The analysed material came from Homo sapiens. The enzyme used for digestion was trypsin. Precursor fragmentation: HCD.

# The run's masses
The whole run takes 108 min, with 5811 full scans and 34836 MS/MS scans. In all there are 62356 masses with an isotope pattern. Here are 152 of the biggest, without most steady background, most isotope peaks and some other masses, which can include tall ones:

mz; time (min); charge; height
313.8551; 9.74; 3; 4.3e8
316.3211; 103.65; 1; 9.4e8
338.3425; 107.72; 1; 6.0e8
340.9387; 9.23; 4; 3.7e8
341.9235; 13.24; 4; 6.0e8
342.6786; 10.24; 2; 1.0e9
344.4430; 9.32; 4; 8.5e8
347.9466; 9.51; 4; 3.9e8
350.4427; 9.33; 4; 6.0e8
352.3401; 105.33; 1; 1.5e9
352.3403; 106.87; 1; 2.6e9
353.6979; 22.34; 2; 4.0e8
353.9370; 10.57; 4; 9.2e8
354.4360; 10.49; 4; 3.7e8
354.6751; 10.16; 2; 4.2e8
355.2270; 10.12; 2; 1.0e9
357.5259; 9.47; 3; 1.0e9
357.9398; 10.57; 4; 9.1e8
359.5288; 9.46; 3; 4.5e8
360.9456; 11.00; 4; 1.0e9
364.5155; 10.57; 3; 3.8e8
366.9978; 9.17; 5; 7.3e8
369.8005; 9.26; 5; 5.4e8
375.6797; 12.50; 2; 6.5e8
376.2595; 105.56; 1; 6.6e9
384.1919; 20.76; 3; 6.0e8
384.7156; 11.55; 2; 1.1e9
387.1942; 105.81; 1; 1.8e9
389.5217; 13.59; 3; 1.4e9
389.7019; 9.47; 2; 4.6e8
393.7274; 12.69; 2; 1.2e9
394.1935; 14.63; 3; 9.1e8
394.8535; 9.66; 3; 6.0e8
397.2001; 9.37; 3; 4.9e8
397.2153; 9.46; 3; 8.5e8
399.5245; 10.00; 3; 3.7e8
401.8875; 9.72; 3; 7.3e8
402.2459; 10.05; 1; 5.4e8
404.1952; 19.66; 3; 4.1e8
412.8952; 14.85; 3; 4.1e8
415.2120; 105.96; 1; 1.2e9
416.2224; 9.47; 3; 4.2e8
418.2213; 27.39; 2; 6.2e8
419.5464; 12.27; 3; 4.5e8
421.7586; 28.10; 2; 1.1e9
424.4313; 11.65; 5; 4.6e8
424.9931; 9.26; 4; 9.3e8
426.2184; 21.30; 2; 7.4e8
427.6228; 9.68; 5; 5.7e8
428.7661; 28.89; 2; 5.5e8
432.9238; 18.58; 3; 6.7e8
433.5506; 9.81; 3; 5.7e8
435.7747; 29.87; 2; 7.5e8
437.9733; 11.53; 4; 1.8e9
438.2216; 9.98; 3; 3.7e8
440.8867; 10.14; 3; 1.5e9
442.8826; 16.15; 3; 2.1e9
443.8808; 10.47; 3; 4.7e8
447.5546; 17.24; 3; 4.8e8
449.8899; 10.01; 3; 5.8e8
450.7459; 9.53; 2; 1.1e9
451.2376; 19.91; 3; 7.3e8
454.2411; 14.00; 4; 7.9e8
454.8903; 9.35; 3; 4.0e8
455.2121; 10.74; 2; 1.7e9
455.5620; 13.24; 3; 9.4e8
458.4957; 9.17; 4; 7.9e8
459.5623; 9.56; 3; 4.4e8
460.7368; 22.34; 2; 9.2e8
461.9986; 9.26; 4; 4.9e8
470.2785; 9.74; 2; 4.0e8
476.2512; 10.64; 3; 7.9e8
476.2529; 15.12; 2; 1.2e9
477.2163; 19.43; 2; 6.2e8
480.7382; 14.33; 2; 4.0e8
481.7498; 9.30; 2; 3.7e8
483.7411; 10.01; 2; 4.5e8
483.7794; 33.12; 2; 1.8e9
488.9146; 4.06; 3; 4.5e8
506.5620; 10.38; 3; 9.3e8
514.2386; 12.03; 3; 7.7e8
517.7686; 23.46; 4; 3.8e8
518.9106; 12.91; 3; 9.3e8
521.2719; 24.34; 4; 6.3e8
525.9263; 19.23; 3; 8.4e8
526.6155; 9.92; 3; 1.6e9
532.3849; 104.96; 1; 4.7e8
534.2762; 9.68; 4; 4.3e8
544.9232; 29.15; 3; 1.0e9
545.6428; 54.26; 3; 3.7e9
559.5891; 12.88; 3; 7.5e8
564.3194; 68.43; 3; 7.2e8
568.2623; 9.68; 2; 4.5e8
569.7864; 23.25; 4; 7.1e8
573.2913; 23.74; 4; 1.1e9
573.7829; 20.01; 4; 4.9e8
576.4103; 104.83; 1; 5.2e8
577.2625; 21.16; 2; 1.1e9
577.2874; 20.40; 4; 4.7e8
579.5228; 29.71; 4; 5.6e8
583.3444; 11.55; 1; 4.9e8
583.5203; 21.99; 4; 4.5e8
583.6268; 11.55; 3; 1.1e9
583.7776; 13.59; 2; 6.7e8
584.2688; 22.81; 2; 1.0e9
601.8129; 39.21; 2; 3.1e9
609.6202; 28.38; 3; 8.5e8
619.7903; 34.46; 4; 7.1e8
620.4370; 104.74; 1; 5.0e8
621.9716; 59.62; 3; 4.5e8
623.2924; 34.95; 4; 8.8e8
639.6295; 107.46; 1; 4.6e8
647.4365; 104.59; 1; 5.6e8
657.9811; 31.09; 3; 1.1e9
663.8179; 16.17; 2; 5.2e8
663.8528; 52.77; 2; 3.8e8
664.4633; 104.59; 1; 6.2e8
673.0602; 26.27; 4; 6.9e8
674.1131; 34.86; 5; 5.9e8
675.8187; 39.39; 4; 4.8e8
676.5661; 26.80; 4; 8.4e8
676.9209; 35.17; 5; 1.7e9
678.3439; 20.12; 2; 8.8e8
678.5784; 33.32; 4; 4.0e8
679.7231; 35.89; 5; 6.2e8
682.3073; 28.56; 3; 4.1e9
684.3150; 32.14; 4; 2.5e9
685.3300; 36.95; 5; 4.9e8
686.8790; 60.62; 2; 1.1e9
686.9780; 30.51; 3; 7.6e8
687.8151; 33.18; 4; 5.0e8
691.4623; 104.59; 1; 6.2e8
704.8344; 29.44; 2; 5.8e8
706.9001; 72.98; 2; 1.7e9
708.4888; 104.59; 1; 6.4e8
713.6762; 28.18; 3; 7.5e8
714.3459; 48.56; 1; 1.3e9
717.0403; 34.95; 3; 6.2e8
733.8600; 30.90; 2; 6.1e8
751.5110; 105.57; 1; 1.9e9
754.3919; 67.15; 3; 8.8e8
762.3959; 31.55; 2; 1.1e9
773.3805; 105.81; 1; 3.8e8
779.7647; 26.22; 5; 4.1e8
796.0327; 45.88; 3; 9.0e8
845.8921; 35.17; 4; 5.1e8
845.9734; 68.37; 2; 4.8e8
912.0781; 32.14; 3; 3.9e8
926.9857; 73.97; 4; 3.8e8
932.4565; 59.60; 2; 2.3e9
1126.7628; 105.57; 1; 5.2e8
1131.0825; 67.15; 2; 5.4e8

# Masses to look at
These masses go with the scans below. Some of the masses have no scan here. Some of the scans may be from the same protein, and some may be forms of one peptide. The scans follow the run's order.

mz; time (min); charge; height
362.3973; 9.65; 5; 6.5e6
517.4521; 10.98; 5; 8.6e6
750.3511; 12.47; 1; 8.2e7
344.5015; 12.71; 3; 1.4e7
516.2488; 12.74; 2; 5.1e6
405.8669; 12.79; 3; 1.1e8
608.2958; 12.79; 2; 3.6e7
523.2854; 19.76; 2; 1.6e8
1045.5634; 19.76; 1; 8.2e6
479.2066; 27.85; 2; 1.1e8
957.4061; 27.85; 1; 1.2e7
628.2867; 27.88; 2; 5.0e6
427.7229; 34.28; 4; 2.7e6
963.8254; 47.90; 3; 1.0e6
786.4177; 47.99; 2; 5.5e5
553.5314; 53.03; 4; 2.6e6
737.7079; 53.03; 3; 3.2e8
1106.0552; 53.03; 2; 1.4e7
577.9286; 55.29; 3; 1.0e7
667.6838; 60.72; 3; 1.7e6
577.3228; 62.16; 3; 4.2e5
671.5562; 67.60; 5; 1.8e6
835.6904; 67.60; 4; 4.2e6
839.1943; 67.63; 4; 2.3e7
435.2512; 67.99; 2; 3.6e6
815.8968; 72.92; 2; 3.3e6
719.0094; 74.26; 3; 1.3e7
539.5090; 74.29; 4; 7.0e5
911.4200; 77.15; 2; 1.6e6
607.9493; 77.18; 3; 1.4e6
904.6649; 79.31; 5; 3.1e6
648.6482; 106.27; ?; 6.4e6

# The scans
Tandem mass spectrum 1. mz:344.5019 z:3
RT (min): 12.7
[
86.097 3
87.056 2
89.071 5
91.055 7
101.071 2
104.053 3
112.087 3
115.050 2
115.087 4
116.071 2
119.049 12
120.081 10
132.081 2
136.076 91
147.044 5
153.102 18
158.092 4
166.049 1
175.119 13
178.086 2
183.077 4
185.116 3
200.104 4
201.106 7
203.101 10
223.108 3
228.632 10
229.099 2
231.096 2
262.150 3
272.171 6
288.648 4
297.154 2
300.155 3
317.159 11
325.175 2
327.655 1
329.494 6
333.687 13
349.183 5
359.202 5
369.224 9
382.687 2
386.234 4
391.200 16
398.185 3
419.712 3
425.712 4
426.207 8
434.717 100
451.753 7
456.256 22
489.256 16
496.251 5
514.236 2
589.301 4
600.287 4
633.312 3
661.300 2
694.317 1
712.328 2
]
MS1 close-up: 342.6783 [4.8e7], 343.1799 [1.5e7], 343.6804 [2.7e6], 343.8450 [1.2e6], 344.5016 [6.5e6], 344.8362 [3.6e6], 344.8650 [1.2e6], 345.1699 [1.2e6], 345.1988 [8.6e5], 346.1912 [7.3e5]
Match: YSDR[+14.0157]FSSR [99%]
Protein: Serine/arginine-rich splicing factor 5 (SRSF5, Q13243)
Peak assignments:
[
86.097 3 "?"
87.056 2 "?"
89.071 5 "?"
91.055 7 "?"
101.071 2 "?"
104.053 3 "?"
112.087 3 "immonium R-NH3"
115.050 2 "?"
115.087 4 "?"
116.071 2 "?"
119.049 12 "?"
120.081 10 "immonium F"
132.081 2 "?"
136.076 91 "immonium Y"
147.044 5 "?"
153.102 18 "?"
158.092 4 "y1-NH3"
166.049 1 "?"
175.119 13 "y1"
178.086 2 "?"
183.077 4 "?"
185.116 3 "?"
200.104 4 "?"
201.106 7 "?"
203.101 10 "?"
223.108 3 "a2"
228.632 10 "?"
229.099 2 "?"
231.096 2 "?"
262.150 3 "y2"
272.171 6 "?"
288.648 4 "?"
297.154 2 "?"
300.155 3 "?"
317.159 11 "?"
325.175 2 "y5-NH3^2"
327.655 1 "?"
329.494 6 "?"
333.687 13 "y5^2"
349.183 5 "y3"
359.202 5 "?"
369.224 9 "?"
382.687 2 "y6-NH3^2"
386.234 4 "?"
391.200 16 "y6^2"
398.185 3 "?"
419.712 3 "?"
425.712 4 "y7-H2O^2"
426.207 8 "y7-NH3^2"
434.717 100 "y7^2"
451.753 7 "?"
456.256 22 "?"
489.256 16 "?"
496.251 5 "y4"
514.236 2 "?"
589.301 4 "?"
600.287 4 "?"
633.312 3 "?"
661.300 2 "?"
694.317 1 "?"
712.328 2 "?"
]

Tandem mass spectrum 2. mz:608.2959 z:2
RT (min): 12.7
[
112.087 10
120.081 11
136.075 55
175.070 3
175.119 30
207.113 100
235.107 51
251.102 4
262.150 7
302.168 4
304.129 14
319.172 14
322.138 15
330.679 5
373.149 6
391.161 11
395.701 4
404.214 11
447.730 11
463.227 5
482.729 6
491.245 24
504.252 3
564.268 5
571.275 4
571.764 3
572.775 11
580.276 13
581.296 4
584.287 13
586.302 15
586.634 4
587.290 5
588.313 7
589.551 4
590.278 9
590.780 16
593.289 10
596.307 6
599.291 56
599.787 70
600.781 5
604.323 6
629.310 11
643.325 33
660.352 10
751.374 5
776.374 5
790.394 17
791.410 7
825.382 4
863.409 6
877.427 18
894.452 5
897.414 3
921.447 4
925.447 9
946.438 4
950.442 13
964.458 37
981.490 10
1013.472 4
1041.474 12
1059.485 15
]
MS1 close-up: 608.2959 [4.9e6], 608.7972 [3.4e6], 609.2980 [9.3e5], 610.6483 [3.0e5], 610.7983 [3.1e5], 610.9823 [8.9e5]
Match: AYSSFGGGR[+14.0157]GSR [99%]
Protein: Eukaryotic translation initiation factor 4H (EIF4H, Q15056)
Peak assignments:
[
112.087 10 "immonium R-NH3"
120.081 11 "immonium F"
136.075 55 "immonium Y"
175.070 3 "SS internal"
175.119 30 "y1"
207.113 100 "a2"
235.107 51 "b2"
251.102 4 "YS internal"
262.150 7 "y2"
302.168 4 "y6^2"
304.129 14 "b3-H2O"
319.172 14 "y3"
322.138 15 "b3"
330.679 5 "y7^2"
373.149 6 "?"
391.161 11 "b4-H2O"
395.701 4 "y8-NH3^2"
404.214 11 "y8^2"
447.730 11 "y9^2"
463.227 5 "?"
482.729 6 "y10-NH3^2"
491.245 24 "y10^2"
504.252 3 "?"
564.268 5 "y11-NH3^2"
571.275 4 "?"
571.764 3 "?"
572.775 11 "y11^2"
580.276 13 "?"
581.296 4 "?"
584.287 13 "?"
586.302 15 "y6-NH3"
586.634 4 "?"
587.290 5 "?"
588.313 7 "?"
589.551 4 "?"
590.278 9 "?"
590.780 16 "?"
593.289 10 "?"
596.307 6 "?"
599.291 56 "parent-H2O^2"
599.787 70 "parent-NH3^2"
600.781 5 "?"
604.323 6 "?"
629.310 11 "?"
643.325 33 "y7-NH3"
660.352 10 "y7"
751.374 5 "?"
776.374 5 "?"
790.394 17 "y8-NH3"
791.410 7 "?"
825.382 4 "?"
863.409 6 "?"
877.427 18 "y9-NH3"
894.452 5 "y9"
897.414 3 "b9"
921.447 4 "?"
925.447 9 "?"
946.438 4 "?"
950.442 13 "?"
964.458 37 "y10-NH3"
981.490 10 "y10"
1013.472 4 "a11"
1041.474 12 "b11"
1059.485 15 "?"
]

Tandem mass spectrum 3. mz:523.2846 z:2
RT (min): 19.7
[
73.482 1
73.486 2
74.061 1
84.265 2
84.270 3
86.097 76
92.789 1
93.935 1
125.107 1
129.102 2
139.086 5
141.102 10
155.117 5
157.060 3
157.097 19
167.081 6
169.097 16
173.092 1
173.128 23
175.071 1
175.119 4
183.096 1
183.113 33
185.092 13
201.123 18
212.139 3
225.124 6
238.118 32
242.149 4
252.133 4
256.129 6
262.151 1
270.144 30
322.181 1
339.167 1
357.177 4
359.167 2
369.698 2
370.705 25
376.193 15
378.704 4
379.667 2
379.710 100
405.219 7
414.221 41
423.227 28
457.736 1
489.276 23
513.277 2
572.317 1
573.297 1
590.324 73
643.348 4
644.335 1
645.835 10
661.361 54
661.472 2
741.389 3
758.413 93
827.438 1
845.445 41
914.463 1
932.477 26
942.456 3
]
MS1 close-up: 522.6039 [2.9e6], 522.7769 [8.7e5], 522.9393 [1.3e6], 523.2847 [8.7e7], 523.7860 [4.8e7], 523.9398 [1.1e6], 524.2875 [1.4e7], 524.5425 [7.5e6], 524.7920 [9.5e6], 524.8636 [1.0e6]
Match: LSSPATLNSR [99%]
Protein: Trypsin (P00761, Sus scrofa), a common contaminant
Peak assignments:
[
73.482 1 "?"
73.486 2 "?"
74.061 1 "immonium T"
84.265 2 "?"
84.270 3 "?"
86.097 76 "immonium L/I"
92.789 1 "?"
93.935 1 "?"
125.107 1 "?"
129.102 2 "?"
139.086 5 "?"
141.102 10 "PA-CO internal"
155.117 5 "?"
157.060 3 "SS-H2O internal"
157.097 19 "SP-CO internal"
167.081 6 "SP-H2O internal"
169.097 16 "PA internal"
173.092 1 "AT internal"
173.128 23 "a2"
175.071 1 "SS internal"
175.119 4 "y1"
183.096 1 "?"
183.113 33 "b2-H2O"
185.092 13 "SP internal"
201.123 18 "b2"
212.139 3 "?"
225.124 6 "?"
238.118 32 "SPA-H2O internal"
242.149 4 "?"
252.133 4 "?"
256.129 6 "SPA internal"
262.151 1 "y2"
270.144 30 "b3-H2O"
322.181 1 "y6-H2O^2"
339.167 1 "?"
357.177 4 "SPAT internal"
359.167 2 "y3-NH3"
369.698 2 "?"
370.705 25 "y7-H2O^2"
376.193 15 "y3"
378.704 4 "?"
379.667 2 "?"
379.710 100 "y7^2"
405.219 7 "?"
414.221 41 "y8-H2O^2"
423.227 28 "y8^2"
457.736 1 "y9-H2O^2"
489.276 23 "y4"
513.277 2 "?"
572.317 1 "y5-H2O"
573.297 1 "y5-NH3"
590.324 73 "y5"
643.348 4 "y6-H2O"
644.335 1 "y6-NH3"
645.835 10 "?"
661.361 54 "y6"
661.472 2 "?"
741.389 3 "y7-NH3"
758.413 93 "y7"
827.438 1 "y8-H2O"
845.445 41 "y8"
914.463 1 "y9-H2O"
932.477 26 "y9"
942.456 3 "?"
]

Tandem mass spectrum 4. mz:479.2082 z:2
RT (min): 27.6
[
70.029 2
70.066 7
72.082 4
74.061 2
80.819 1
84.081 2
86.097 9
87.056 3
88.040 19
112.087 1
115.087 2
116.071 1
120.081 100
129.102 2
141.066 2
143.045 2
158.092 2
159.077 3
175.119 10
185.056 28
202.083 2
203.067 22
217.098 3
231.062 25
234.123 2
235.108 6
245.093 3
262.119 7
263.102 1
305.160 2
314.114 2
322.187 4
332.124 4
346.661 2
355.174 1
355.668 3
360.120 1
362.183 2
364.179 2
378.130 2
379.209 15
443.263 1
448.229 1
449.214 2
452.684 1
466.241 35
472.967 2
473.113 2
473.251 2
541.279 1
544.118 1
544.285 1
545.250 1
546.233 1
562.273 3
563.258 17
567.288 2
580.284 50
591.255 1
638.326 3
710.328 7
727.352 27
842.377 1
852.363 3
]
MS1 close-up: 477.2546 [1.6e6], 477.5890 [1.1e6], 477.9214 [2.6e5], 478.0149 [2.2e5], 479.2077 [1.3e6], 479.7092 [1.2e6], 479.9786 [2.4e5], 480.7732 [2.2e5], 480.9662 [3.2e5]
Match: DDFNSGFR [99%]
Protein: Eukaryotic translation initiation factor 4H (EIF4H, Q15056)
Peak assignments:
[
70.029 2 "?"
70.066 7 "?"
72.082 4 "?"
74.061 2 "?"
80.819 1 "?"
84.081 2 "?"
86.097 9 "?"
87.056 3 "immonium N"
88.040 19 "a1"
112.087 1 "immonium R-NH3"
115.087 2 "?"
116.071 1 "?"
120.081 100 "immonium F"
129.102 2 "?"
141.066 2 "?"
143.045 2 "?"
158.092 2 "y1-NH3"
159.077 3 "?"
175.119 10 "y1"
185.056 28 "?"
202.083 2 "NS internal"
203.067 22 "a2"
217.098 3 "?"
231.062 25 "b2"
234.123 2 "FN-CO internal"
235.108 6 "DF-CO internal"
245.093 3 "?"
262.119 7 "FN internal"
263.102 1 "DF internal"
305.160 2 "y2-NH3"
314.114 2 "?"
322.187 4 "y2"
332.124 4 "?"
346.661 2 "?"
355.174 1 "y6-H2O^2"
355.668 3 "y6-NH3^2"
360.120 1 "b3-H2O"
362.183 2 "y3-NH3"
364.179 2 "y6^2"
378.130 2 "b3"
379.209 15 "y3"
443.263 1 "?"
448.229 1 "y4-H2O"
449.214 2 "y4-NH3"
452.684 1 "?"
466.241 35 "y4"
472.967 2 "?"
473.113 2 "?"
473.251 2 "?"
541.279 1 "?"
544.118 1 "?"
544.285 1 "?"
545.250 1 "?"
546.233 1 "?"
562.273 3 "y5-H2O"
563.258 17 "y5-NH3"
567.288 2 "?"
580.284 50 "y5"
591.255 1 "?"
638.326 3 "?"
710.328 7 "y6-NH3"
727.352 27 "y6"
842.377 1 "y7"
852.363 3 "?"
]

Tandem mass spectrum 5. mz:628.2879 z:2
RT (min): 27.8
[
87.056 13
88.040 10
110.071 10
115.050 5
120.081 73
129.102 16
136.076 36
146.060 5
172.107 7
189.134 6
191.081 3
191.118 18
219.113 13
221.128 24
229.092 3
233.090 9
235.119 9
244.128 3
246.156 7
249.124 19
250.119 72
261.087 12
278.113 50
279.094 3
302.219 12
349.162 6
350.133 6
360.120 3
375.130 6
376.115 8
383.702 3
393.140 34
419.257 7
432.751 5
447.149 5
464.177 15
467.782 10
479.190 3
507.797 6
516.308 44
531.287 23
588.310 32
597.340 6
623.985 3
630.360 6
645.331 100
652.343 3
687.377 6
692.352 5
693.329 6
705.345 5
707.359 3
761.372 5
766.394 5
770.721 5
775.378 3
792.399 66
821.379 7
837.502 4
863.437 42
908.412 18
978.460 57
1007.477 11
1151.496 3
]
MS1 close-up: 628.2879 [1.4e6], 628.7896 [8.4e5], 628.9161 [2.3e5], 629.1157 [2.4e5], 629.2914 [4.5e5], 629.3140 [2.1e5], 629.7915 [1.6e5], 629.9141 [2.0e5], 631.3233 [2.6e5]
Match: NYDAFGGPSTGR[+14.0157] [99%]
Protein: DBIRD complex subunit ZNF326 (ZNF326, Q5BKZ1)
Peak assignments:
[
87.056 13 "a1"
88.040 10 "immonium D"
110.071 10 "?"
115.050 5 "GG internal"
120.081 73 "immonium F"
129.102 16 "?"
136.076 36 "immonium Y"
146.060 5 "?"
172.107 7 "y1-NH3"
189.134 6 "y1"
191.081 3 "?"
191.118 18 "AF-CO internal"
219.113 13 "AF internal"
221.128 24 "?"
229.092 3 "?"
233.090 9 "?"
235.119 9 "?"
244.128 3 "?"
246.156 7 "y2"
249.124 19 "?"
250.119 72 "a2"
261.087 12 "b2-NH3"
278.113 50 "b2"
279.094 3 "?"
302.219 12 "?"
349.162 6 "?"
350.133 6 "YDA internal"
360.120 3 "?"
375.130 6 "b3-H2O"
376.115 8 "b3-NH3"
383.702 3 "?"
393.140 34 "b3"
419.257 7 "?"
432.751 5 "?"
447.149 5 "b4-NH3"
464.177 15 "b4"
467.782 10 "?"
479.190 3 "?"
507.797 6 "?"
516.308 44 "?"
531.287 23 "y5"
588.310 32 "y6"
597.340 6 "?"
623.985 3 "?"
630.360 6 "?"
645.331 100 "y7"
652.343 3 "?"
687.377 6 "?"
692.352 5 "?"
693.329 6 "?"
705.345 5 "?"
707.359 3 "?"
761.372 5 "?"
766.394 5 "?"
770.721 5 "?"
775.378 3 "y8-NH3"
792.399 66 "y8"
821.379 7 "?"
837.502 4 "?"
863.437 42 "y9"
908.412 18 "?"
978.460 57 "y10"
1007.477 11 "?"
1151.496 3 "?"
]

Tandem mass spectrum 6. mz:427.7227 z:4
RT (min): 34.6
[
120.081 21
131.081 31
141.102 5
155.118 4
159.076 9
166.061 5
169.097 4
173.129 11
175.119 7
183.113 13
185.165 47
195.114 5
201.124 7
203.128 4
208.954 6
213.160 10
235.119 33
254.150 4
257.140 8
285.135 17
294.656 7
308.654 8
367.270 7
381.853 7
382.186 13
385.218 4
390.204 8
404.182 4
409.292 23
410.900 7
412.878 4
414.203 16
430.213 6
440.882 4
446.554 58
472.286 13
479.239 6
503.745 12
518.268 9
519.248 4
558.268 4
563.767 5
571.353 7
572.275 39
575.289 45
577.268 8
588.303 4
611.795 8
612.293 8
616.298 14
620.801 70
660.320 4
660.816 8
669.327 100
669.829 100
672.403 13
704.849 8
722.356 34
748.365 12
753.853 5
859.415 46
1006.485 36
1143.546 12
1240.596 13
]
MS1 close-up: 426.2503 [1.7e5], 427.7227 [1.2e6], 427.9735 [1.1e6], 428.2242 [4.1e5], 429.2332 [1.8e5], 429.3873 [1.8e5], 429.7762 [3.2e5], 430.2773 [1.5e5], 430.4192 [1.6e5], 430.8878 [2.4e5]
Match: VLSAPPHFHFGQTNR [99%]
Protein: Elongation factor 1-gamma (EEF1G, P26641)
Peak assignments:
[
120.081 21 "immonium F"
131.081 31 "SA-CO internal"
141.102 5 "AP-CO internal"
155.118 4 "?"
159.076 9 "SA internal"
166.061 5 "?"
169.097 4 "AP internal"
173.129 11 "LS-CO internal"
175.119 7 "y1"
183.113 13 "LS-H2O internal"
185.165 47 "a2"
195.114 5 "PP internal"
201.124 7 "LS internal"
203.128 4 "?"
208.954 6 "?"
213.160 10 "b2"
235.119 33 "PH internal"
254.150 4 "?"
257.140 8 "HF-CO internal"
285.135 17 "HF internal"
294.656 7 "?"
308.654 8 "?"
367.270 7 "?"
381.853 7 "y9^3"
382.186 13 "PHF internal"
385.218 4 "?"
390.204 8 "?"
404.182 4 "?"
409.292 23 "?"
410.900 7 "?"
412.878 4 "?"
414.203 16 "y10^3"
430.213 6 "y7^2"
440.882 4 "?"
446.554 58 "y11^3"
472.286 13 "?"
479.239 6 "PPHF internal"
503.745 12 "y8^2"
518.268 9 "y4"
519.248 4 "PHFH internal"
558.268 4 "y5-NH3"
563.767 5 "y9-NH3^2"
571.353 7 "?"
572.275 39 "y9^2"
575.289 45 "y5"
577.268 8 "?"
588.303 4 "?"
611.795 8 "y10-H2O^2"
612.293 8 "y10-NH3^2"
616.298 14 "PPHFH internal"
620.801 70 "y10^2"
660.320 4 "y11-H2O^2"
660.816 8 "y11-NH3^2"
669.327 100 "y11^2"
669.829 100 "y11^2 iso1"
672.403 13 "?"
704.849 8 "y12^2"
722.356 34 "y6"
748.365 12 "y13^2"
753.853 5 "?"
859.415 46 "y7"
1006.485 36 "y8"
1143.546 12 "y9"
1240.596 13 "y10"
]

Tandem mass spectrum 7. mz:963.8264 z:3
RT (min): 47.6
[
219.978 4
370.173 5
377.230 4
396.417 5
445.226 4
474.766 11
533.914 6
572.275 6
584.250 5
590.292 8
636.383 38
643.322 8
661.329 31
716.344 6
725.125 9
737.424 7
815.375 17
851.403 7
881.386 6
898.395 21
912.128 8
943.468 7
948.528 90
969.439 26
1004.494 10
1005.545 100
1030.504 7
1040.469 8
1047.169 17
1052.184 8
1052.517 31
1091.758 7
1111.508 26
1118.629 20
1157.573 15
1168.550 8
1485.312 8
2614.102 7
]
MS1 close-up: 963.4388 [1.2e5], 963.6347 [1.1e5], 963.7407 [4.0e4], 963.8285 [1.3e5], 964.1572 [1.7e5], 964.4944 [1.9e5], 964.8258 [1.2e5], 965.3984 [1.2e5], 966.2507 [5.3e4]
Match: AGFQSVAPSGGAGASGGAGAAAALGPGGTPGPPVR[+14.0157] [60%]
Protein: SWI/SNF-related matrix-associated actin-dependent regulator of chromatin subfamily D member 1 (SMARCD1, Q96GM5), if the peptide is right
Peak assignments:
[
219.978 4 "?"
370.173 5 "PSGGA internal"
377.230 4 "?"
396.417 5 "?"
445.226 4 "?"
474.766 11 "y10^2"
533.914 6 "?"
572.275 6 "?"
584.250 5 "?"
590.292 8 "b6"
636.383 38 "y6"
643.322 8 "b7-H2O"
661.329 31 "b7"
716.344 6 "?"
725.125 9 "?"
737.424 7 "y7"
815.375 17 "?"
851.403 7 "?"
881.386 6 "?"
898.395 21 "?"
912.128 8 "?"
943.468 7 "?"
948.528 90 "y10"
969.439 26 "?"
1004.494 10 "?"
1005.545 100 "y11"
1030.504 7 "?"
1040.469 8 "?"
1047.169 17 "?"
1052.184 8 "?"
1052.517 31 "?"
1091.758 7 "?"
1111.508 26 "?"
1118.629 20 "y12"
1157.573 15 "?"
1168.550 8 "?"
1485.312 8 "?"
2614.102 7 "?"
]

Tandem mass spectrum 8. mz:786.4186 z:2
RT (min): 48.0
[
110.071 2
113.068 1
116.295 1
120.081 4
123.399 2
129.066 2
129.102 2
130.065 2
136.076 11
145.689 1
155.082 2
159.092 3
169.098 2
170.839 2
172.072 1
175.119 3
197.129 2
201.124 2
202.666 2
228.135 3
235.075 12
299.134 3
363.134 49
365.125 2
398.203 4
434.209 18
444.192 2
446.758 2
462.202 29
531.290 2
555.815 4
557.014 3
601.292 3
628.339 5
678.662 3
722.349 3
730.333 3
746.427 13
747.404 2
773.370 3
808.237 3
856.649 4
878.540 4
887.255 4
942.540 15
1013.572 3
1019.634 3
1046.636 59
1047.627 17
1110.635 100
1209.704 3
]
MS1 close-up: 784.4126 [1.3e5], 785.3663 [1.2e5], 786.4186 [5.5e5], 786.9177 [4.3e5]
Match: M[+15.9949]SQVPAPVPLM[+15.9949]SLR[+14.0157] [90%]
Protein: Serine/arginine repetitive matrix protein 2 (SRRM2, Q9UQ35)
Peak assignments:
[
110.071 2 "?"
113.068 1 "?"
116.295 1 "?"
120.081 4 "?"
123.399 2 "?"
129.066 2 "?"
129.102 2 "?"
130.065 2 "?"
136.076 11 "?"
145.689 1 "?"
155.082 2 "?"
159.092 3 "?"
169.098 2 "PA internal"
170.839 2 "?"
172.072 1 "?"
175.119 3 "?"
197.129 2 "VP internal"
201.124 2 "SL internal"
202.666 2 "?"
228.135 3 "QV internal"
235.075 12 "b2"
299.134 3 "b3-CH4SO"
363.134 49 "b3"
365.125 2 "?"
398.203 4 "b4-CH4SO"
434.209 18 "a4"
444.192 2 "b4-H2O"
446.758 2 "?"
462.202 29 "b4"
531.290 2 "?"
555.815 4 "y10^2"
557.014 3 "?"
601.292 3 "?"
628.339 5 "?"
678.662 3 "?"
722.349 3 "?"
730.333 3 "?"
746.427 13 "y6"
747.404 2 "?"
773.370 3 "?"
808.237 3 "?"
856.649 4 "?"
878.540 4 "y8-CH4SO"
887.255 4 "?"
942.540 15 "y8"
1013.572 3 "?"
1019.634 3 "?"
1046.636 59 "y10-CH4SO"
1047.627 17 "?"
1110.635 100 "y10"
1209.704 3 "y11"
]

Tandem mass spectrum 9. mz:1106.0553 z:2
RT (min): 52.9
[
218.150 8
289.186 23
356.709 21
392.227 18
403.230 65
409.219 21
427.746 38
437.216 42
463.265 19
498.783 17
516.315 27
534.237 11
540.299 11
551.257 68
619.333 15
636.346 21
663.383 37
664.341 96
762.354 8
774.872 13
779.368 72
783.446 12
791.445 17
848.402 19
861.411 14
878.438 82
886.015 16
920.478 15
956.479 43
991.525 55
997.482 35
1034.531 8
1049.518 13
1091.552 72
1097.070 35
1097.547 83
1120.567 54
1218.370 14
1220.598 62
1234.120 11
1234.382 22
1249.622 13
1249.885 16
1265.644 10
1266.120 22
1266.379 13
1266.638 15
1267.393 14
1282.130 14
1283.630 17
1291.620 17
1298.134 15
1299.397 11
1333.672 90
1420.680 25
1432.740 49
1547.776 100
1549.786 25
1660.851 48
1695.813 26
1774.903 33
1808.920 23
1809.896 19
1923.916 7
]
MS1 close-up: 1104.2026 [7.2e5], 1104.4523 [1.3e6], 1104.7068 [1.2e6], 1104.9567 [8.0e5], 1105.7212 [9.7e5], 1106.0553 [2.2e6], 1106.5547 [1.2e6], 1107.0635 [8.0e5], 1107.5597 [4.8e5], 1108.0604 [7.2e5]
Match: LGEHNIDVLEGNEQFINAAK [99%]
Protein: Trypsin (P00761, Sus scrofa), a common contaminant
Peak assignments:
[
218.150 8 "y2"
289.186 23 "y3"
356.709 21 "?"
392.227 18 "?"
403.230 65 "y4"
409.219 21 "a4"
427.746 38 "?"
437.216 42 "b4"
463.265 19 "?"
498.783 17 "?"
516.315 27 "y5"
534.237 11 "b5-NH3"
540.299 11 "?"
551.257 68 "b5"
619.333 15 "?"
636.346 21 "a6"
663.383 37 "y6"
664.341 96 "b6"
762.354 8 "b7-NH3"
774.872 13 "b14^2"
779.368 72 "b7"
783.446 12 "?"
791.445 17 "y7"
848.402 19 "b15^2"
861.411 14 "b8-NH3"
878.438 82 "b8"
886.015 16 "?"
920.478 15 "y8"
956.479 43 "y17^2"
991.525 55 "b9"
997.482 35 "b18^2"
1034.531 8 "y9"
1049.518 13 "y19^2"
1091.552 72 "y10"
1097.070 35 "parent-H2O^2"
1097.547 83 "parent-NH3^2"
1120.567 54 "b10"
1218.370 14 "?"
1220.598 62 "y11"
1234.120 11 "?"
1234.382 22 "?"
1249.622 13 "?"
1249.885 16 "?"
1265.644 10 "?"
1266.120 22 "?"
1266.379 13 "?"
1266.638 15 "?"
1267.393 14 "?"
1282.130 14 "?"
1283.630 17 "?"
1291.620 17 "b12"
1298.134 15 "?"
1299.397 11 "?"
1333.672 90 "y12"
1420.680 25 "b13"
1432.740 49 "y13"
1547.776 100 "y14"
1549.786 25 "?"
1660.851 48 "y15"
1695.813 26 "b15"
1774.903 33 "y16"
1808.920 23 "?"
1809.896 19 "?"
1923.916 7 "?"
]

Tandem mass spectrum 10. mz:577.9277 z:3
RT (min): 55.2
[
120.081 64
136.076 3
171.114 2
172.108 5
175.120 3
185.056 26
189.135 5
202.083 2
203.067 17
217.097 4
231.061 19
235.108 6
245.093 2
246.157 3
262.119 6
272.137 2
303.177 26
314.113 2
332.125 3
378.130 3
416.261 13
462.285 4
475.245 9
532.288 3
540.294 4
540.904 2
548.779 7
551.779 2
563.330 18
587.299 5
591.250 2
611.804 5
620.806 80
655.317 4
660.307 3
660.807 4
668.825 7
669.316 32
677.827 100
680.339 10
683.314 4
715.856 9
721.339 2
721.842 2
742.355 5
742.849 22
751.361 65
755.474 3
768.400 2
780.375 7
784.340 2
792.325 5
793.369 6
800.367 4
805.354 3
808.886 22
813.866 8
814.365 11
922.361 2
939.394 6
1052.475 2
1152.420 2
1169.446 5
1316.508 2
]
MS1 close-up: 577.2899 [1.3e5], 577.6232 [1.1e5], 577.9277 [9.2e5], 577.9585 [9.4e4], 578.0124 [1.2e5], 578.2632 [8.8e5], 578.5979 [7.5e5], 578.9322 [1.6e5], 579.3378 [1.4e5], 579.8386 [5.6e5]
Compared with scan 4, this peptide measures about 774.36 Da heavier. The peaks in common include scan 4's b2 and b3. Moved by the same mass, divided by the ion's charge: scan 4's y6^2 to 751.361 (y13^2 here).
Match: DDFNSGFRDDFLGGR[+14.0157] [99%]
Protein: Eukaryotic translation initiation factor 4H (EIF4H, Q15056)
Peak assignments:
[
120.081 64 "immonium F"
136.076 3 "?"
171.114 2 "LG internal"
172.108 5 "y1-NH3"
175.120 3 "?"
185.056 26 "?"
189.135 5 "y1"
202.083 2 "NS internal"
203.067 17 "a2"
217.097 4 "?"
231.061 19 "b2"
235.108 6 "?"
245.093 2 "?"
246.157 3 "y2"
262.119 6 "FN internal"
272.137 2 "RD internal"
303.177 26 "y3"
314.113 2 "?"
332.125 3 "?"
378.130 3 "b3"
416.261 13 "y4"
462.285 4 "?"
475.245 9 "y8^2"
532.288 3 "?"
540.294 4 "?"
540.904 2 "?"
548.779 7 "y9^2"
551.779 2 "?"
563.330 18 "y5"
587.299 5 "?"
591.250 2 "?"
611.804 5 "y11-H2O^2"
620.806 80 "y11^2"
655.317 4 "?"
660.307 3 "?"
660.807 4 "?"
668.825 7 "y12-H2O^2"
669.316 32 "y12-NH3^2"
677.827 100 "y12^2"
680.339 10 "?"
683.314 4 "?"
715.856 9 "?"
721.339 2 "?"
721.842 2 "?"
742.355 5 "y13-H2O^2"
742.849 22 "y13-NH3^2"
751.361 65 "y13^2"
755.474 3 "?"
768.400 2 "?"
780.375 7 "?"
784.340 2 "?"
792.325 5 "?"
793.369 6 "?"
800.367 4 "y14-NH3^2"
805.354 3 "?"
808.886 22 "?"
813.866 8 "?"
814.365 11 "?"
922.361 2 "b8-NH3"
939.394 6 "b8"
1052.475 2 "?"
1152.420 2 "b10-NH3"
1169.446 5 "b10"
1316.508 2 "b11"
]

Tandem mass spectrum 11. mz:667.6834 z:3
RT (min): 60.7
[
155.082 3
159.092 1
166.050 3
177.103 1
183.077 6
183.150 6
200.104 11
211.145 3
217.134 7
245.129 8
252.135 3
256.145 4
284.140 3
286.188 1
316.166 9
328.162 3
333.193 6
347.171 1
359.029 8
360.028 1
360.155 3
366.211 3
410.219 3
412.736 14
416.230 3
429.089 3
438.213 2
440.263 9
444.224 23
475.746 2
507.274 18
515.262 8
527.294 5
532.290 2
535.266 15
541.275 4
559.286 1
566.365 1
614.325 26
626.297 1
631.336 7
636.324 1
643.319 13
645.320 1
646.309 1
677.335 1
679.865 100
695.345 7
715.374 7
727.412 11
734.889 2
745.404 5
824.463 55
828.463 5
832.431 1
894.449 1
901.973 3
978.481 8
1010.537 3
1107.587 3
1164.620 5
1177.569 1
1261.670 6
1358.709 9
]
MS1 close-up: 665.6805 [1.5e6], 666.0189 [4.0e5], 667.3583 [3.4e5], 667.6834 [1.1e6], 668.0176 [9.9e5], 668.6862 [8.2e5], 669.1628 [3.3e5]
Match: AQPFAQPPGPWPLSSPGPR[+14.0157] [99%]
Protein: MAPK regulated corepressor interacting protein 2 (MCRIP2, Q9BUT9)
Peak assignments:
[
155.082 3 "PG internal"
159.092 1 "immonium W"
166.050 3 "?"
177.103 1 "?"
183.077 6 "b2-NH3"
183.150 6 "PL-CO internal"
200.104 11 "b2"
211.145 3 "PL internal"
217.134 7 "PF-CO internal"
245.129 8 "PF internal"
252.135 3 "PPG internal"
256.145 4 "PW-CO internal"
284.140 3 "PW internal"
286.188 1 "y2"
316.166 9 "PFA internal"
328.162 3 "?"
333.193 6 "?"
347.171 1 "FAQ internal"
359.029 8 "?"
360.028 1 "?"
360.155 3 "?"
366.211 3 "?"
410.219 3 "?"
412.736 14 "y8^2"
416.230 3 "a4"
429.089 3 "?"
438.213 2 "PGPW internal"
440.263 9 "y4"
444.224 23 "b4"
475.746 2 "?"
507.274 18 "?"
515.262 8 "b5"
527.294 5 "y5"
532.290 2 "?"
535.266 15 "PPGPW internal"
541.275 4 "PFAQP internal"
559.286 1 "?"
566.365 1 "?"
614.325 26 "y6"
626.297 1 "b6-NH3"
631.336 7 "y12^2"
636.324 1 "?"
643.319 13 "b6"
645.320 1 "?"
646.309 1 "?"
677.335 1 "?"
679.865 100 "y13^2"
695.345 7 "?"
715.374 7 "?"
727.412 11 "y7"
734.889 2 "y14-H2O^2"
745.404 5 "?"
824.463 55 "y8"
828.463 5 "?"
832.431 1 "?"
894.449 1 "b9"
901.973 3 "?"
978.481 8 "?"
1010.537 3 "y9"
1107.587 3 "y10"
1164.620 5 "y11"
1177.569 1 "b11"
1261.670 6 "y12"
1358.709 9 "y13"
]

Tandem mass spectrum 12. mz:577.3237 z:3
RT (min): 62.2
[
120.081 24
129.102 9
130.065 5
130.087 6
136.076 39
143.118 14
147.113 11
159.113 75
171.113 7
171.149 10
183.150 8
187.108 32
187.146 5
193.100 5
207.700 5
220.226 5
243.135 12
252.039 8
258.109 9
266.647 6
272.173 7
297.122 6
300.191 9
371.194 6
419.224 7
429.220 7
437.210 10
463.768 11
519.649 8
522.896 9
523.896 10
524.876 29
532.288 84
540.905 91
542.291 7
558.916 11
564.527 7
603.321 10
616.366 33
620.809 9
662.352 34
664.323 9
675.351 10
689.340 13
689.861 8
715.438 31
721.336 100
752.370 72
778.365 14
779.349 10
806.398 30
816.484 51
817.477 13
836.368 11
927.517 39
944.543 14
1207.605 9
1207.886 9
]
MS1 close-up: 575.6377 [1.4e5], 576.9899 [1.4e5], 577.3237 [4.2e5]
Match: no reliable match

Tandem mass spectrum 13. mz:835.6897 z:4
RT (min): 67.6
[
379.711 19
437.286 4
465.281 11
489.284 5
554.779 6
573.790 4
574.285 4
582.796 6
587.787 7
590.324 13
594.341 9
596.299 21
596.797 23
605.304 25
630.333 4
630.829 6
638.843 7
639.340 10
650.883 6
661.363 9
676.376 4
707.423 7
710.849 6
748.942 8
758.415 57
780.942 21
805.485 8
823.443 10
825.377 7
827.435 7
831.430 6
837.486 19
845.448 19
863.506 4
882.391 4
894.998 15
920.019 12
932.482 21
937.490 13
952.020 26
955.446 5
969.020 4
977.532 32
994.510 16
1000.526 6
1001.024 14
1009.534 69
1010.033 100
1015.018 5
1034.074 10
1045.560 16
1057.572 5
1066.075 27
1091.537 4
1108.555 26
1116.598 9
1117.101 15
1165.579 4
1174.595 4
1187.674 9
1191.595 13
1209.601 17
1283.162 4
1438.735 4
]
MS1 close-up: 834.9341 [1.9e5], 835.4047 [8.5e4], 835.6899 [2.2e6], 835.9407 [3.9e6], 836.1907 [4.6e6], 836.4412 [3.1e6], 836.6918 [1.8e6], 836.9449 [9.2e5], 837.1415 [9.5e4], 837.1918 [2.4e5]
Against scan 3, this peptide measures about 2294.18 Da heavier. Shared peaks include that scan's y5, y6, y7, y7^2, y8 and y9.
Match: IITHPNFNGNTLDNDIM[+15.9949]LIK[+14.0157]LSSPATLNSR [99%]
Protein: Trypsin (P00761, Sus scrofa), a common contaminant
Peak assignments:
[
379.711 19 "y7^2"
437.286 4 "a4"
465.281 11 "b4"
489.284 5 "?"
554.779 6 "b10^2"
573.790 4 "?"
574.285 4 "?"
582.796 6 "?"
587.787 7 "?"
590.324 13 "y5"
594.341 9 "y11^2"
596.299 21 "b11-H2O^2"
596.797 23 "b11-NH3^2"
605.304 25 "b11^2"
630.333 4 "?"
630.829 6 "?"
638.843 7 "?"
639.340 10 "?"
650.883 6 "y12^2"
661.363 9 "y6"
676.376 4 "b6"
707.423 7 "y13^2"
710.849 6 "b13-NH3^2"
748.942 8 "y14-CH4SO^2"
758.415 57 "y7"
780.942 21 "y14^2"
805.485 8 "y15-CH4SO^2"
823.443 10 "b7"
825.377 7 "b15-NH3^2"
827.435 7 "y8-H2O"
831.430 6 "parent-NH3^4"
837.486 19 "y15^2"
845.448 19 "y8"
863.506 4 "?"
882.391 4 "?"
894.998 15 "y16^2"
920.019 12 "y17-CH4SO^2"
932.482 21 "y9"
937.490 13 "b8"
952.020 26 "y17^2"
955.446 5 "b17-NH3^2"
969.020 4 "?"
977.532 32 "y18-CH4SO^2"
994.510 16 "b9"
1000.526 6 "y18-H2O^2"
1001.024 14 "y18-NH3^2"
1009.534 69 "y18^2"
1010.033 100 "y18^2 iso1"
1015.018 5 "?"
1034.074 10 "y19-CH4SO^2"
1045.560 16 "y10"
1057.572 5 "?"
1066.075 27 "y19^2"
1091.537 4 "b10-NH3"
1108.555 26 "b10"
1116.598 9 "y20^2"
1117.101 15 "y20^2 iso1"
1165.579 4 "?"
1174.595 4 "?"
1187.674 9 "y11"
1191.595 13 "b11-H2O"
1209.601 17 "b11"
1283.162 4 "b23-NH3^2"
1438.735 4 "?"
]

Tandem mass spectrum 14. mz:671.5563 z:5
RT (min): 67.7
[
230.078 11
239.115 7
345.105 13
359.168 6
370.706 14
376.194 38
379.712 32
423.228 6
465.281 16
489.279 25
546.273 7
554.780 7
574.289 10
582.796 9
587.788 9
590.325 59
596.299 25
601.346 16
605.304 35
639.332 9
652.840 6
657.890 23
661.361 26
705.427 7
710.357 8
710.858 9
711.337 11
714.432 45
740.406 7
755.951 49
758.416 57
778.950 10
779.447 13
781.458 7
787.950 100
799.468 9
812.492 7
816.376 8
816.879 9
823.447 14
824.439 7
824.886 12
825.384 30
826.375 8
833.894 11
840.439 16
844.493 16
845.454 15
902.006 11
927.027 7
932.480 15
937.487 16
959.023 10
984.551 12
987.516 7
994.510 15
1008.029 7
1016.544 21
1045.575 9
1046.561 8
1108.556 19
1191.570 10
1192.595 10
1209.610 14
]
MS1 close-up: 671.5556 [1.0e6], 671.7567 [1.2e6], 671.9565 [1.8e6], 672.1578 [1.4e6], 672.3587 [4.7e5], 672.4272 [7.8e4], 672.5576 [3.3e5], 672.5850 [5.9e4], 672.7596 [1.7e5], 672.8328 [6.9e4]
Against scan 13, the neutral mass is about 14.02 Da heavier. The peaks in common include scan 13's b11, b11^2, y5, y6, y7, y7^2, y8 and y9. Moved by the same mass, divided by the ion's charge: scan 13's y11^2 to 601.346, y12^2 to 657.890, y13^2 to 714.432, y14^2 to 787.950, y15^2 to 844.493.
Match: IITHPNFNGNTLDNDIM[+15.9949]LIK[+28.0313]LSSPATLNSR [90%]
Protein: Trypsin (P00761, Sus scrofa), a common contaminant
Peak assignments:
[
230.078 11 "DN internal"
239.115 7 "TH internal"
345.105 13 "DND internal"
359.168 6 "y3-NH3"
370.706 14 "y7-H2O^2"
376.194 38 "y3"
379.712 32 "y7^2"
423.228 6 "y8^2"
465.281 16 "b4"
489.279 25 "y4"
546.273 7 "b10-NH3^2"
554.780 7 "b10^2"
574.289 10 "?"
582.796 9 "?"
587.788 9 "?"
590.325 59 "y5"
596.299 25 "b11-H2O^2"
601.346 16 "y11^2"
605.304 35 "b11^2"
639.332 9 "?"
652.840 6 "b12-H2O^2"
657.890 23 "y12^2"
661.361 26 "y6"
705.427 7 "y13-H2O^2"
710.357 8 "b13-H2O^2"
710.858 9 "b13-H2O^2 iso1"
711.337 11 "?"
714.432 45 "y13^2"
740.406 7 "y7-H2O"
755.951 49 "y14-CH4SO^2"
758.416 57 "y7"
778.950 10 "y14-H2O^2"
779.447 13 "y14-H2O^2 iso1"
781.458 7 "?"
787.950 100 "y14^2"
799.468 9 "?"
812.492 7 "y15-CH4SO^2"
816.376 8 "?"
816.879 9 "?"
823.447 14 "b7"
824.439 7 "?"
824.886 12 "b15-H2O^2"
825.384 30 "b15-NH3^2"
826.375 8 "?"
833.894 11 "b15^2"
840.439 16 "?"
844.493 16 "y15^2"
845.454 15 "y8"
902.006 11 "y16^2"
927.027 7 "y17-CH4SO^2"
932.480 15 "y9"
937.487 16 "b8"
959.023 10 "y17^2"
984.551 12 "?"
987.516 7 "?"
994.510 15 "b9"
1008.029 7 "y18-NH3^2"
1016.544 21 "y18^2"
1045.575 9 "?"
1046.561 8 "?"
1108.556 19 "b10"
1191.570 10 "?"
1192.595 10 "?"
1209.610 14 "b11"
]

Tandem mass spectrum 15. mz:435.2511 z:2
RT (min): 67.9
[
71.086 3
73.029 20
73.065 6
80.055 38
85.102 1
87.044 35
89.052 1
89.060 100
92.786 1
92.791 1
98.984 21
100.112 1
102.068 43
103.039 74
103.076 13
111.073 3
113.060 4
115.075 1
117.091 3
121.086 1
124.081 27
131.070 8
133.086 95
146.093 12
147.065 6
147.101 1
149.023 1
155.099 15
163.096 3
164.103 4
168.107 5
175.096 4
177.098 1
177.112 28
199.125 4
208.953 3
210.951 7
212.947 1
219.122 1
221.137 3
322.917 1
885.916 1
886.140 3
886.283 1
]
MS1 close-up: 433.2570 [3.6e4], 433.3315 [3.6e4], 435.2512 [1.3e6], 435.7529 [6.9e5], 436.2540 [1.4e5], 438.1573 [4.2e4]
Match: no confident match

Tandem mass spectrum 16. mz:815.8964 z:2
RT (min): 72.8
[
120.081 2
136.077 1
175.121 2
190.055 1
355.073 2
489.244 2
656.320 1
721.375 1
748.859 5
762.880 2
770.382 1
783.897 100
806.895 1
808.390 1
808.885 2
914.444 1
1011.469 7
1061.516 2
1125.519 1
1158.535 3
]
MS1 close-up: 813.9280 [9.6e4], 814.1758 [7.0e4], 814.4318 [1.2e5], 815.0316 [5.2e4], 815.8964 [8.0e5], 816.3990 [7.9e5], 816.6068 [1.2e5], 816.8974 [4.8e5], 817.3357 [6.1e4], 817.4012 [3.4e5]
Match: [+42.0106]-M[+15.9949]LR[+14.0157]FPTC[+57.0215]FPSFR [90%]
Protein: Anaphase-promoting complex subunit 4 (ANAPC4, Q9UJX5)
Peak assignments:
[
120.081 2 "immonium F"
136.077 1 "?"
175.121 2 "y1"
190.055 1 "b1"
355.073 2 "?"
489.244 2 "y4-NH3"
656.320 1 "y10-NH3^2"
721.375 1 "y11^2"
748.859 5 "?"
762.880 2 "?"
770.382 1 "?"
783.897 100 "parent-CH4SO^2"
806.895 1 "parent-H2O^2"
808.390 1 "?"
808.885 2 "?"
914.444 1 "?"
1011.469 7 "y8"
1061.516 2 "?"
1125.519 1 "b8"
1158.535 3 "y9"
]

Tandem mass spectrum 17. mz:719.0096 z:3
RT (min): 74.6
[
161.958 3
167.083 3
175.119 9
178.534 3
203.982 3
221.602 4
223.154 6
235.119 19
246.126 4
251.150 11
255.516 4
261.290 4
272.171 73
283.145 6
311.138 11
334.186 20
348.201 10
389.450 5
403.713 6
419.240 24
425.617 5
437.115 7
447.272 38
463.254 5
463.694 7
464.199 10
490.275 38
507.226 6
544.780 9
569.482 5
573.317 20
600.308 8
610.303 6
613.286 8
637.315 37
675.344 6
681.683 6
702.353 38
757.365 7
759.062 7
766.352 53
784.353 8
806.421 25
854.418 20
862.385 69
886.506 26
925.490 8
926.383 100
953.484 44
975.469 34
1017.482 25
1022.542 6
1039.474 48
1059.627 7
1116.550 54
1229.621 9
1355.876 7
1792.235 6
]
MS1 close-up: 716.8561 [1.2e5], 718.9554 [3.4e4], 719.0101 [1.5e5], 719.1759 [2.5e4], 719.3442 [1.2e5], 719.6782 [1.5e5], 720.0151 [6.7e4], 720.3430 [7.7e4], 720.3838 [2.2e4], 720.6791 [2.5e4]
Match: VPHIPFDFYLC[+57.0215]EM[+15.9949]AFPR [99%]
Protein: Interleukin enhancer-binding factor 2 (ILF2, Q12905)
Peak assignments:
[
161.958 3 "?"
167.083 3 "?"
175.119 9 "y1"
178.534 3 "?"
203.982 3 "?"
221.602 4 "?"
223.154 6 "HI-CO internal"
235.119 19 "PH internal"
246.126 4 "?"
251.150 11 "HI internal"
255.516 4 "?"
261.290 4 "?"
272.171 73 "y2"
283.145 6 "FY-CO internal"
311.138 11 "FY internal"
334.186 20 "b3"
348.201 10 "PHI internal"
389.450 5 "?"
403.713 6 "b7^2"
419.240 24 "y3"
425.617 5 "?"
437.115 7 "C[+57.0215]EM[+15.9949] internal"
447.272 38 "b4"
463.254 5 "?"
463.694 7 "y7^2"
464.199 10 "?"
490.275 38 "y4"
507.226 6 "PFDF internal"
544.780 9 "?"
569.482 5 "?"
573.317 20 "y5-CH4SO"
600.308 8 "?"
610.303 6 "?"
613.286 8 "?"
637.315 37 "y5"
675.344 6 "?"
681.683 6 "?"
702.353 38 "y6-CH4SO"
757.365 7 "?"
759.062 7 "?"
766.352 53 "y6"
784.353 8 "?"
806.421 25 "b7"
854.418 20 "?"
862.385 69 "y7-CH4SO"
886.506 26 "?"
925.490 8 "a8"
926.383 100 "y7"
953.484 44 "b8"
975.469 34 "y8-CH4SO"
1017.482 25 "?"
1022.542 6 "?"
1039.474 48 "y8"
1059.627 7 "?"
1116.550 54 "b9"
1229.621 9 "b10"
1355.876 7 "?"
1792.235 6 "?"
]

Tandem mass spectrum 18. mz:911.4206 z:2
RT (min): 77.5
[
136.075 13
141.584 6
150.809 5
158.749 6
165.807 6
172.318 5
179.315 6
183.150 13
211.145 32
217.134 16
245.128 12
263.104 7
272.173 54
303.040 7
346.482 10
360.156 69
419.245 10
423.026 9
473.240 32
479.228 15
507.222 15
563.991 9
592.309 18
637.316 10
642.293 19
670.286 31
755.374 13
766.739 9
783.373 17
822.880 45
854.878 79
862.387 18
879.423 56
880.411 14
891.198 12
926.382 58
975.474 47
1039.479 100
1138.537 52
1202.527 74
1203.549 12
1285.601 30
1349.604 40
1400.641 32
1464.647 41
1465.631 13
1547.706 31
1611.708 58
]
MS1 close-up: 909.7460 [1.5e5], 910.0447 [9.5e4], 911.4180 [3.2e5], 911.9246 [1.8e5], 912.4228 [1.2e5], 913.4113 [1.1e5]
Relative to scan 17, the neutral mass is about 333.18 Da lighter. Recurring here: that scan's y2, y3, y5, y7 and y8. Shifted by that mass: scan 17's b7 to 473.240 (b4 here), b9 to 783.373 (b6 here).
Match: IPFDFYLC[+57.0215]EM[+15.9949]AFPR [99%]
Protein: Interleukin enhancer-binding factor 2 (ILF2, Q12905)
Peak assignments:
[
136.075 13 "immonium Y"
141.584 6 "?"
150.809 5 "?"
158.749 6 "?"
165.807 6 "?"
172.318 5 "?"
179.315 6 "?"
183.150 13 "a2"
211.145 32 "b2"
217.134 16 "PF-CO internal"
245.128 12 "PF internal"
263.104 7 "FD internal"
272.173 54 "y2"
303.040 7 "?"
346.482 10 "?"
360.156 69 "PFD internal"
419.245 10 "y3"
423.026 9 "?"
473.240 32 "b4"
479.228 15 "?"
507.222 15 "PFDF internal"
563.991 9 "?"
592.309 18 "?"
637.316 10 "y5"
642.293 19 "?"
670.286 31 "PFDFY internal"
755.374 13 "a6"
766.739 9 "?"
783.373 17 "b6"
822.880 45 "y13-CH4SO^2"
854.878 79 "y13^2"
862.387 18 "y7-CH4SO"
879.423 56 "parent-CH4SO^2"
880.411 14 "?"
891.198 12 "?"
926.382 58 "y7"
975.474 47 "y8-CH4SO"
1039.479 100 "y8"
1138.537 52 "y9-CH4SO"
1202.527 74 "y9"
1203.549 12 "?"
1285.601 30 "y10-CH4SO"
1349.604 40 "y10"
1400.641 32 "y11-CH4SO"
1464.647 41 "y11"
1465.631 13 "?"
1547.706 31 "y12-CH4SO"
1611.708 58 "y12"
]

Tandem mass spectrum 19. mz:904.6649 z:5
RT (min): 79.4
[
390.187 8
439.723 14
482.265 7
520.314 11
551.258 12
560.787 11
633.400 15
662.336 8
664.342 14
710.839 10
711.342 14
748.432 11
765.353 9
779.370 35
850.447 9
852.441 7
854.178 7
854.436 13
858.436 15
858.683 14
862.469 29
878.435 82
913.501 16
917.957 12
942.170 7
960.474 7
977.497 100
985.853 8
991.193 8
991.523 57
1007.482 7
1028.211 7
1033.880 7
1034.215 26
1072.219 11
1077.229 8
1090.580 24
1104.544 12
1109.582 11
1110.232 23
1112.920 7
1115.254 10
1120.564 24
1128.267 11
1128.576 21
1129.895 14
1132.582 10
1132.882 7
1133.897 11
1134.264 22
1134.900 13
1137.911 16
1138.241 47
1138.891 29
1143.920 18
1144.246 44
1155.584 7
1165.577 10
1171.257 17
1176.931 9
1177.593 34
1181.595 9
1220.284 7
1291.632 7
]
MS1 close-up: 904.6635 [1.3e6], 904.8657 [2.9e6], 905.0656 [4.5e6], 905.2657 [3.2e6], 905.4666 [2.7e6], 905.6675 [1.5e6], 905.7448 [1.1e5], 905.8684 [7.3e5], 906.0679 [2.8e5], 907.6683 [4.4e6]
Compared with scan 9, this peptide measures about 2308.19 Da heavier. Recurring here: that scan's b5, b6, b7, b8, b9, b10 and b12.
Match: LGEHNIDVLEGNEQFINAAK[+28.0313]IITHPNFNGNTLDNDIM[+15.9949]LIK [70%]
Protein: Trypsin (P00761, Sus scrofa), a common contaminant, if the peptide is right
Peak assignments:
[
390.187 8 "b7^2"
439.723 14 "b8^2"
482.265 7 "?"
520.314 11 "y4"
551.258 12 "b5"
560.787 11 "b10^2"
633.400 15 "y5"
662.336 8 "?"
664.342 14 "b6"
710.839 10 "b13^2"
711.342 14 "b13^2 iso1"
748.432 11 "y6"
765.353 9 "?"
779.370 35 "b7"
850.447 9 "a8"
852.441 7 "?"
854.178 7 "?"
854.436 13 "?"
858.436 15 "?"
858.683 14 "?"
862.469 29 "y7"
878.435 82 "b8"
913.501 16 "y8-CH4SO"
917.957 12 "y16^2"
942.170 7 "y25^3"
960.474 7 "y8-NH3"
977.497 100 "y8"
985.853 8 "?"
991.193 8 "y26^3"
991.523 57 "b9"
1007.482 7 "?"
1028.211 7 "?"
1033.880 7 "y27^3"
1034.215 26 "?"
1072.219 11 "b29^3"
1077.229 8 "?"
1090.580 24 "y9"
1104.544 12 "?"
1109.582 11 "?"
1110.232 23 "b30^3"
1112.920 7 "?"
1115.254 10 "?"
1120.564 24 "b10"
1128.267 11 "?"
1128.576 21 "?"
1129.895 14 "?"
1132.582 10 "?"
1132.882 7 "?"
1133.897 11 "?"
1134.264 22 "?"
1134.900 13 "?"
1137.911 16 "?"
1138.241 47 "?"
1138.891 29 "?"
1143.920 18 "b31^3"
1144.246 44 "b31^3 iso1"
1155.584 7 "?"
1165.577 10 "?"
1171.257 17 "?"
1176.931 9 "y31^3"
1177.593 34 "b11"
1181.595 9 "b32^3"
1220.284 7 "?"
1291.632 7 "b12"
]

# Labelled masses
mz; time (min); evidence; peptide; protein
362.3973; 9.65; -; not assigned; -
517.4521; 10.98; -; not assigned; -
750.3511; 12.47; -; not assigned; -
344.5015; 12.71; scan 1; YSDR[+14.0157]FSSR; SRSF5
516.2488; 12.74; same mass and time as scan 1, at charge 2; YSDR[+14.0157]FSSR; SRSF5
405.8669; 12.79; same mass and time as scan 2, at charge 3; AYSSFGGGR[+14.0157]GSR; EIF4H
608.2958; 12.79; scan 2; AYSSFGGGR[+14.0157]GSR; EIF4H
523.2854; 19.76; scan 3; LSSPATLNSR; Trypsin (P00761) of Sus scrofa, a contaminant
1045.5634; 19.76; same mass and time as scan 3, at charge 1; LSSPATLNSR; Trypsin (P00761) of Sus scrofa, a contaminant
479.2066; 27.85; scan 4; DDFNSGFR; EIF4H
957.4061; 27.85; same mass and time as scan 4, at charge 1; DDFNSGFR; EIF4H
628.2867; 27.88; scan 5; NYDAFGGPSTGR[+14.0157]; ZNF326
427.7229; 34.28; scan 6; VLSAPPHFHFGQTNR; EEF1G
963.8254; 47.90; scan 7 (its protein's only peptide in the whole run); AGFQSVAPSGGAGASGGAGAAAALGPGGTPGPPVR[+14.0157] (uncertain); SMARCD1, if the peptide is right (rests on one peptide)
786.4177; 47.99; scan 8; M[+15.9949]SQVPAPVPLM[+15.9949]SLR[+14.0157]; SRRM2
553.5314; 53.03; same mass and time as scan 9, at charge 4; LGEHNIDVLEGNEQFINAAK; Trypsin (P00761) of Sus scrofa, a contaminant
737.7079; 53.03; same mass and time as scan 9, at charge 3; LGEHNIDVLEGNEQFINAAK; Trypsin (P00761) of Sus scrofa, a contaminant
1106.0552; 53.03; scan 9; LGEHNIDVLEGNEQFINAAK; Trypsin (P00761) of Sus scrofa, a contaminant
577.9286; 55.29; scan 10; DDFNSGFRDDFLGGR[+14.0157]; EIF4H
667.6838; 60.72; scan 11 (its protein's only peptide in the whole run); AQPFAQPPGPWPLSSPGPR[+14.0157]; MCRIP2 (rests on one peptide)
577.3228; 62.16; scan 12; not assigned; -
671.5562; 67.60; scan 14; IITHPNFNGNTLDNDIM[+15.9949]LIK[+28.0313]LSSPATLNSR; Trypsin (P00761) of Sus scrofa, a contaminant
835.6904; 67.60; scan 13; IITHPNFNGNTLDNDIM[+15.9949]LIK[+14.0157]LSSPATLNSR; Trypsin (P00761) of Sus scrofa, a contaminant
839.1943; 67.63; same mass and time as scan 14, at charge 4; IITHPNFNGNTLDNDIM[+15.9949]LIK[+28.0313]LSSPATLNSR; Trypsin (P00761) of Sus scrofa, a contaminant
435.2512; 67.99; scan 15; not assigned; -
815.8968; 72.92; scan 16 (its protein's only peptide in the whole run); [+42.0106]-M[+15.9949]LR[+14.0157]FPTC[+57.0215]FPSFR; ANAPC4 (rests on one peptide)
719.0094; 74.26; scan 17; VPHIPFDFYLC[+57.0215]EM[+15.9949]AFPR; ILF2
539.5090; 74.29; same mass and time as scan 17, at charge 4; VPHIPFDFYLC[+57.0215]EM[+15.9949]AFPR; ILF2
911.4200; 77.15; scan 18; IPFDFYLC[+57.0215]EM[+15.9949]AFPR; ILF2
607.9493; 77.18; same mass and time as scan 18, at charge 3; IPFDFYLC[+57.0215]EM[+15.9949]AFPR; ILF2
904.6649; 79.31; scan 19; LGEHNIDVLEGNEQFINAAK[+28.0313]IITHPNFNGNTLDNDIM[+15.9949]LIK (uncertain); Trypsin (P00761) of Sus scrofa, a contaminant, if the peptide is right
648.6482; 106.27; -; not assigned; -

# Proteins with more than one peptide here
- Scans 2, 4 and 10: 3 peptides of Eukaryotic translation initiation factor 4H (EIF4H, Q15056). These scans cover residues 11-22 and 152-166 of its 248 residues.
- Scans 3, 9, 13 and 14: 3 peptides of Trypsin (P00761, Sus scrofa), a common contaminant. These scans cover residues 58-107 of its 231 residues. Scan 19 may belong here too.
- Scans 17 and 18: 2 peptides of Interleukin enhancer-binding factor 2 (ILF2, Q12905). These scans cover residues 27-43 of its 390 residues.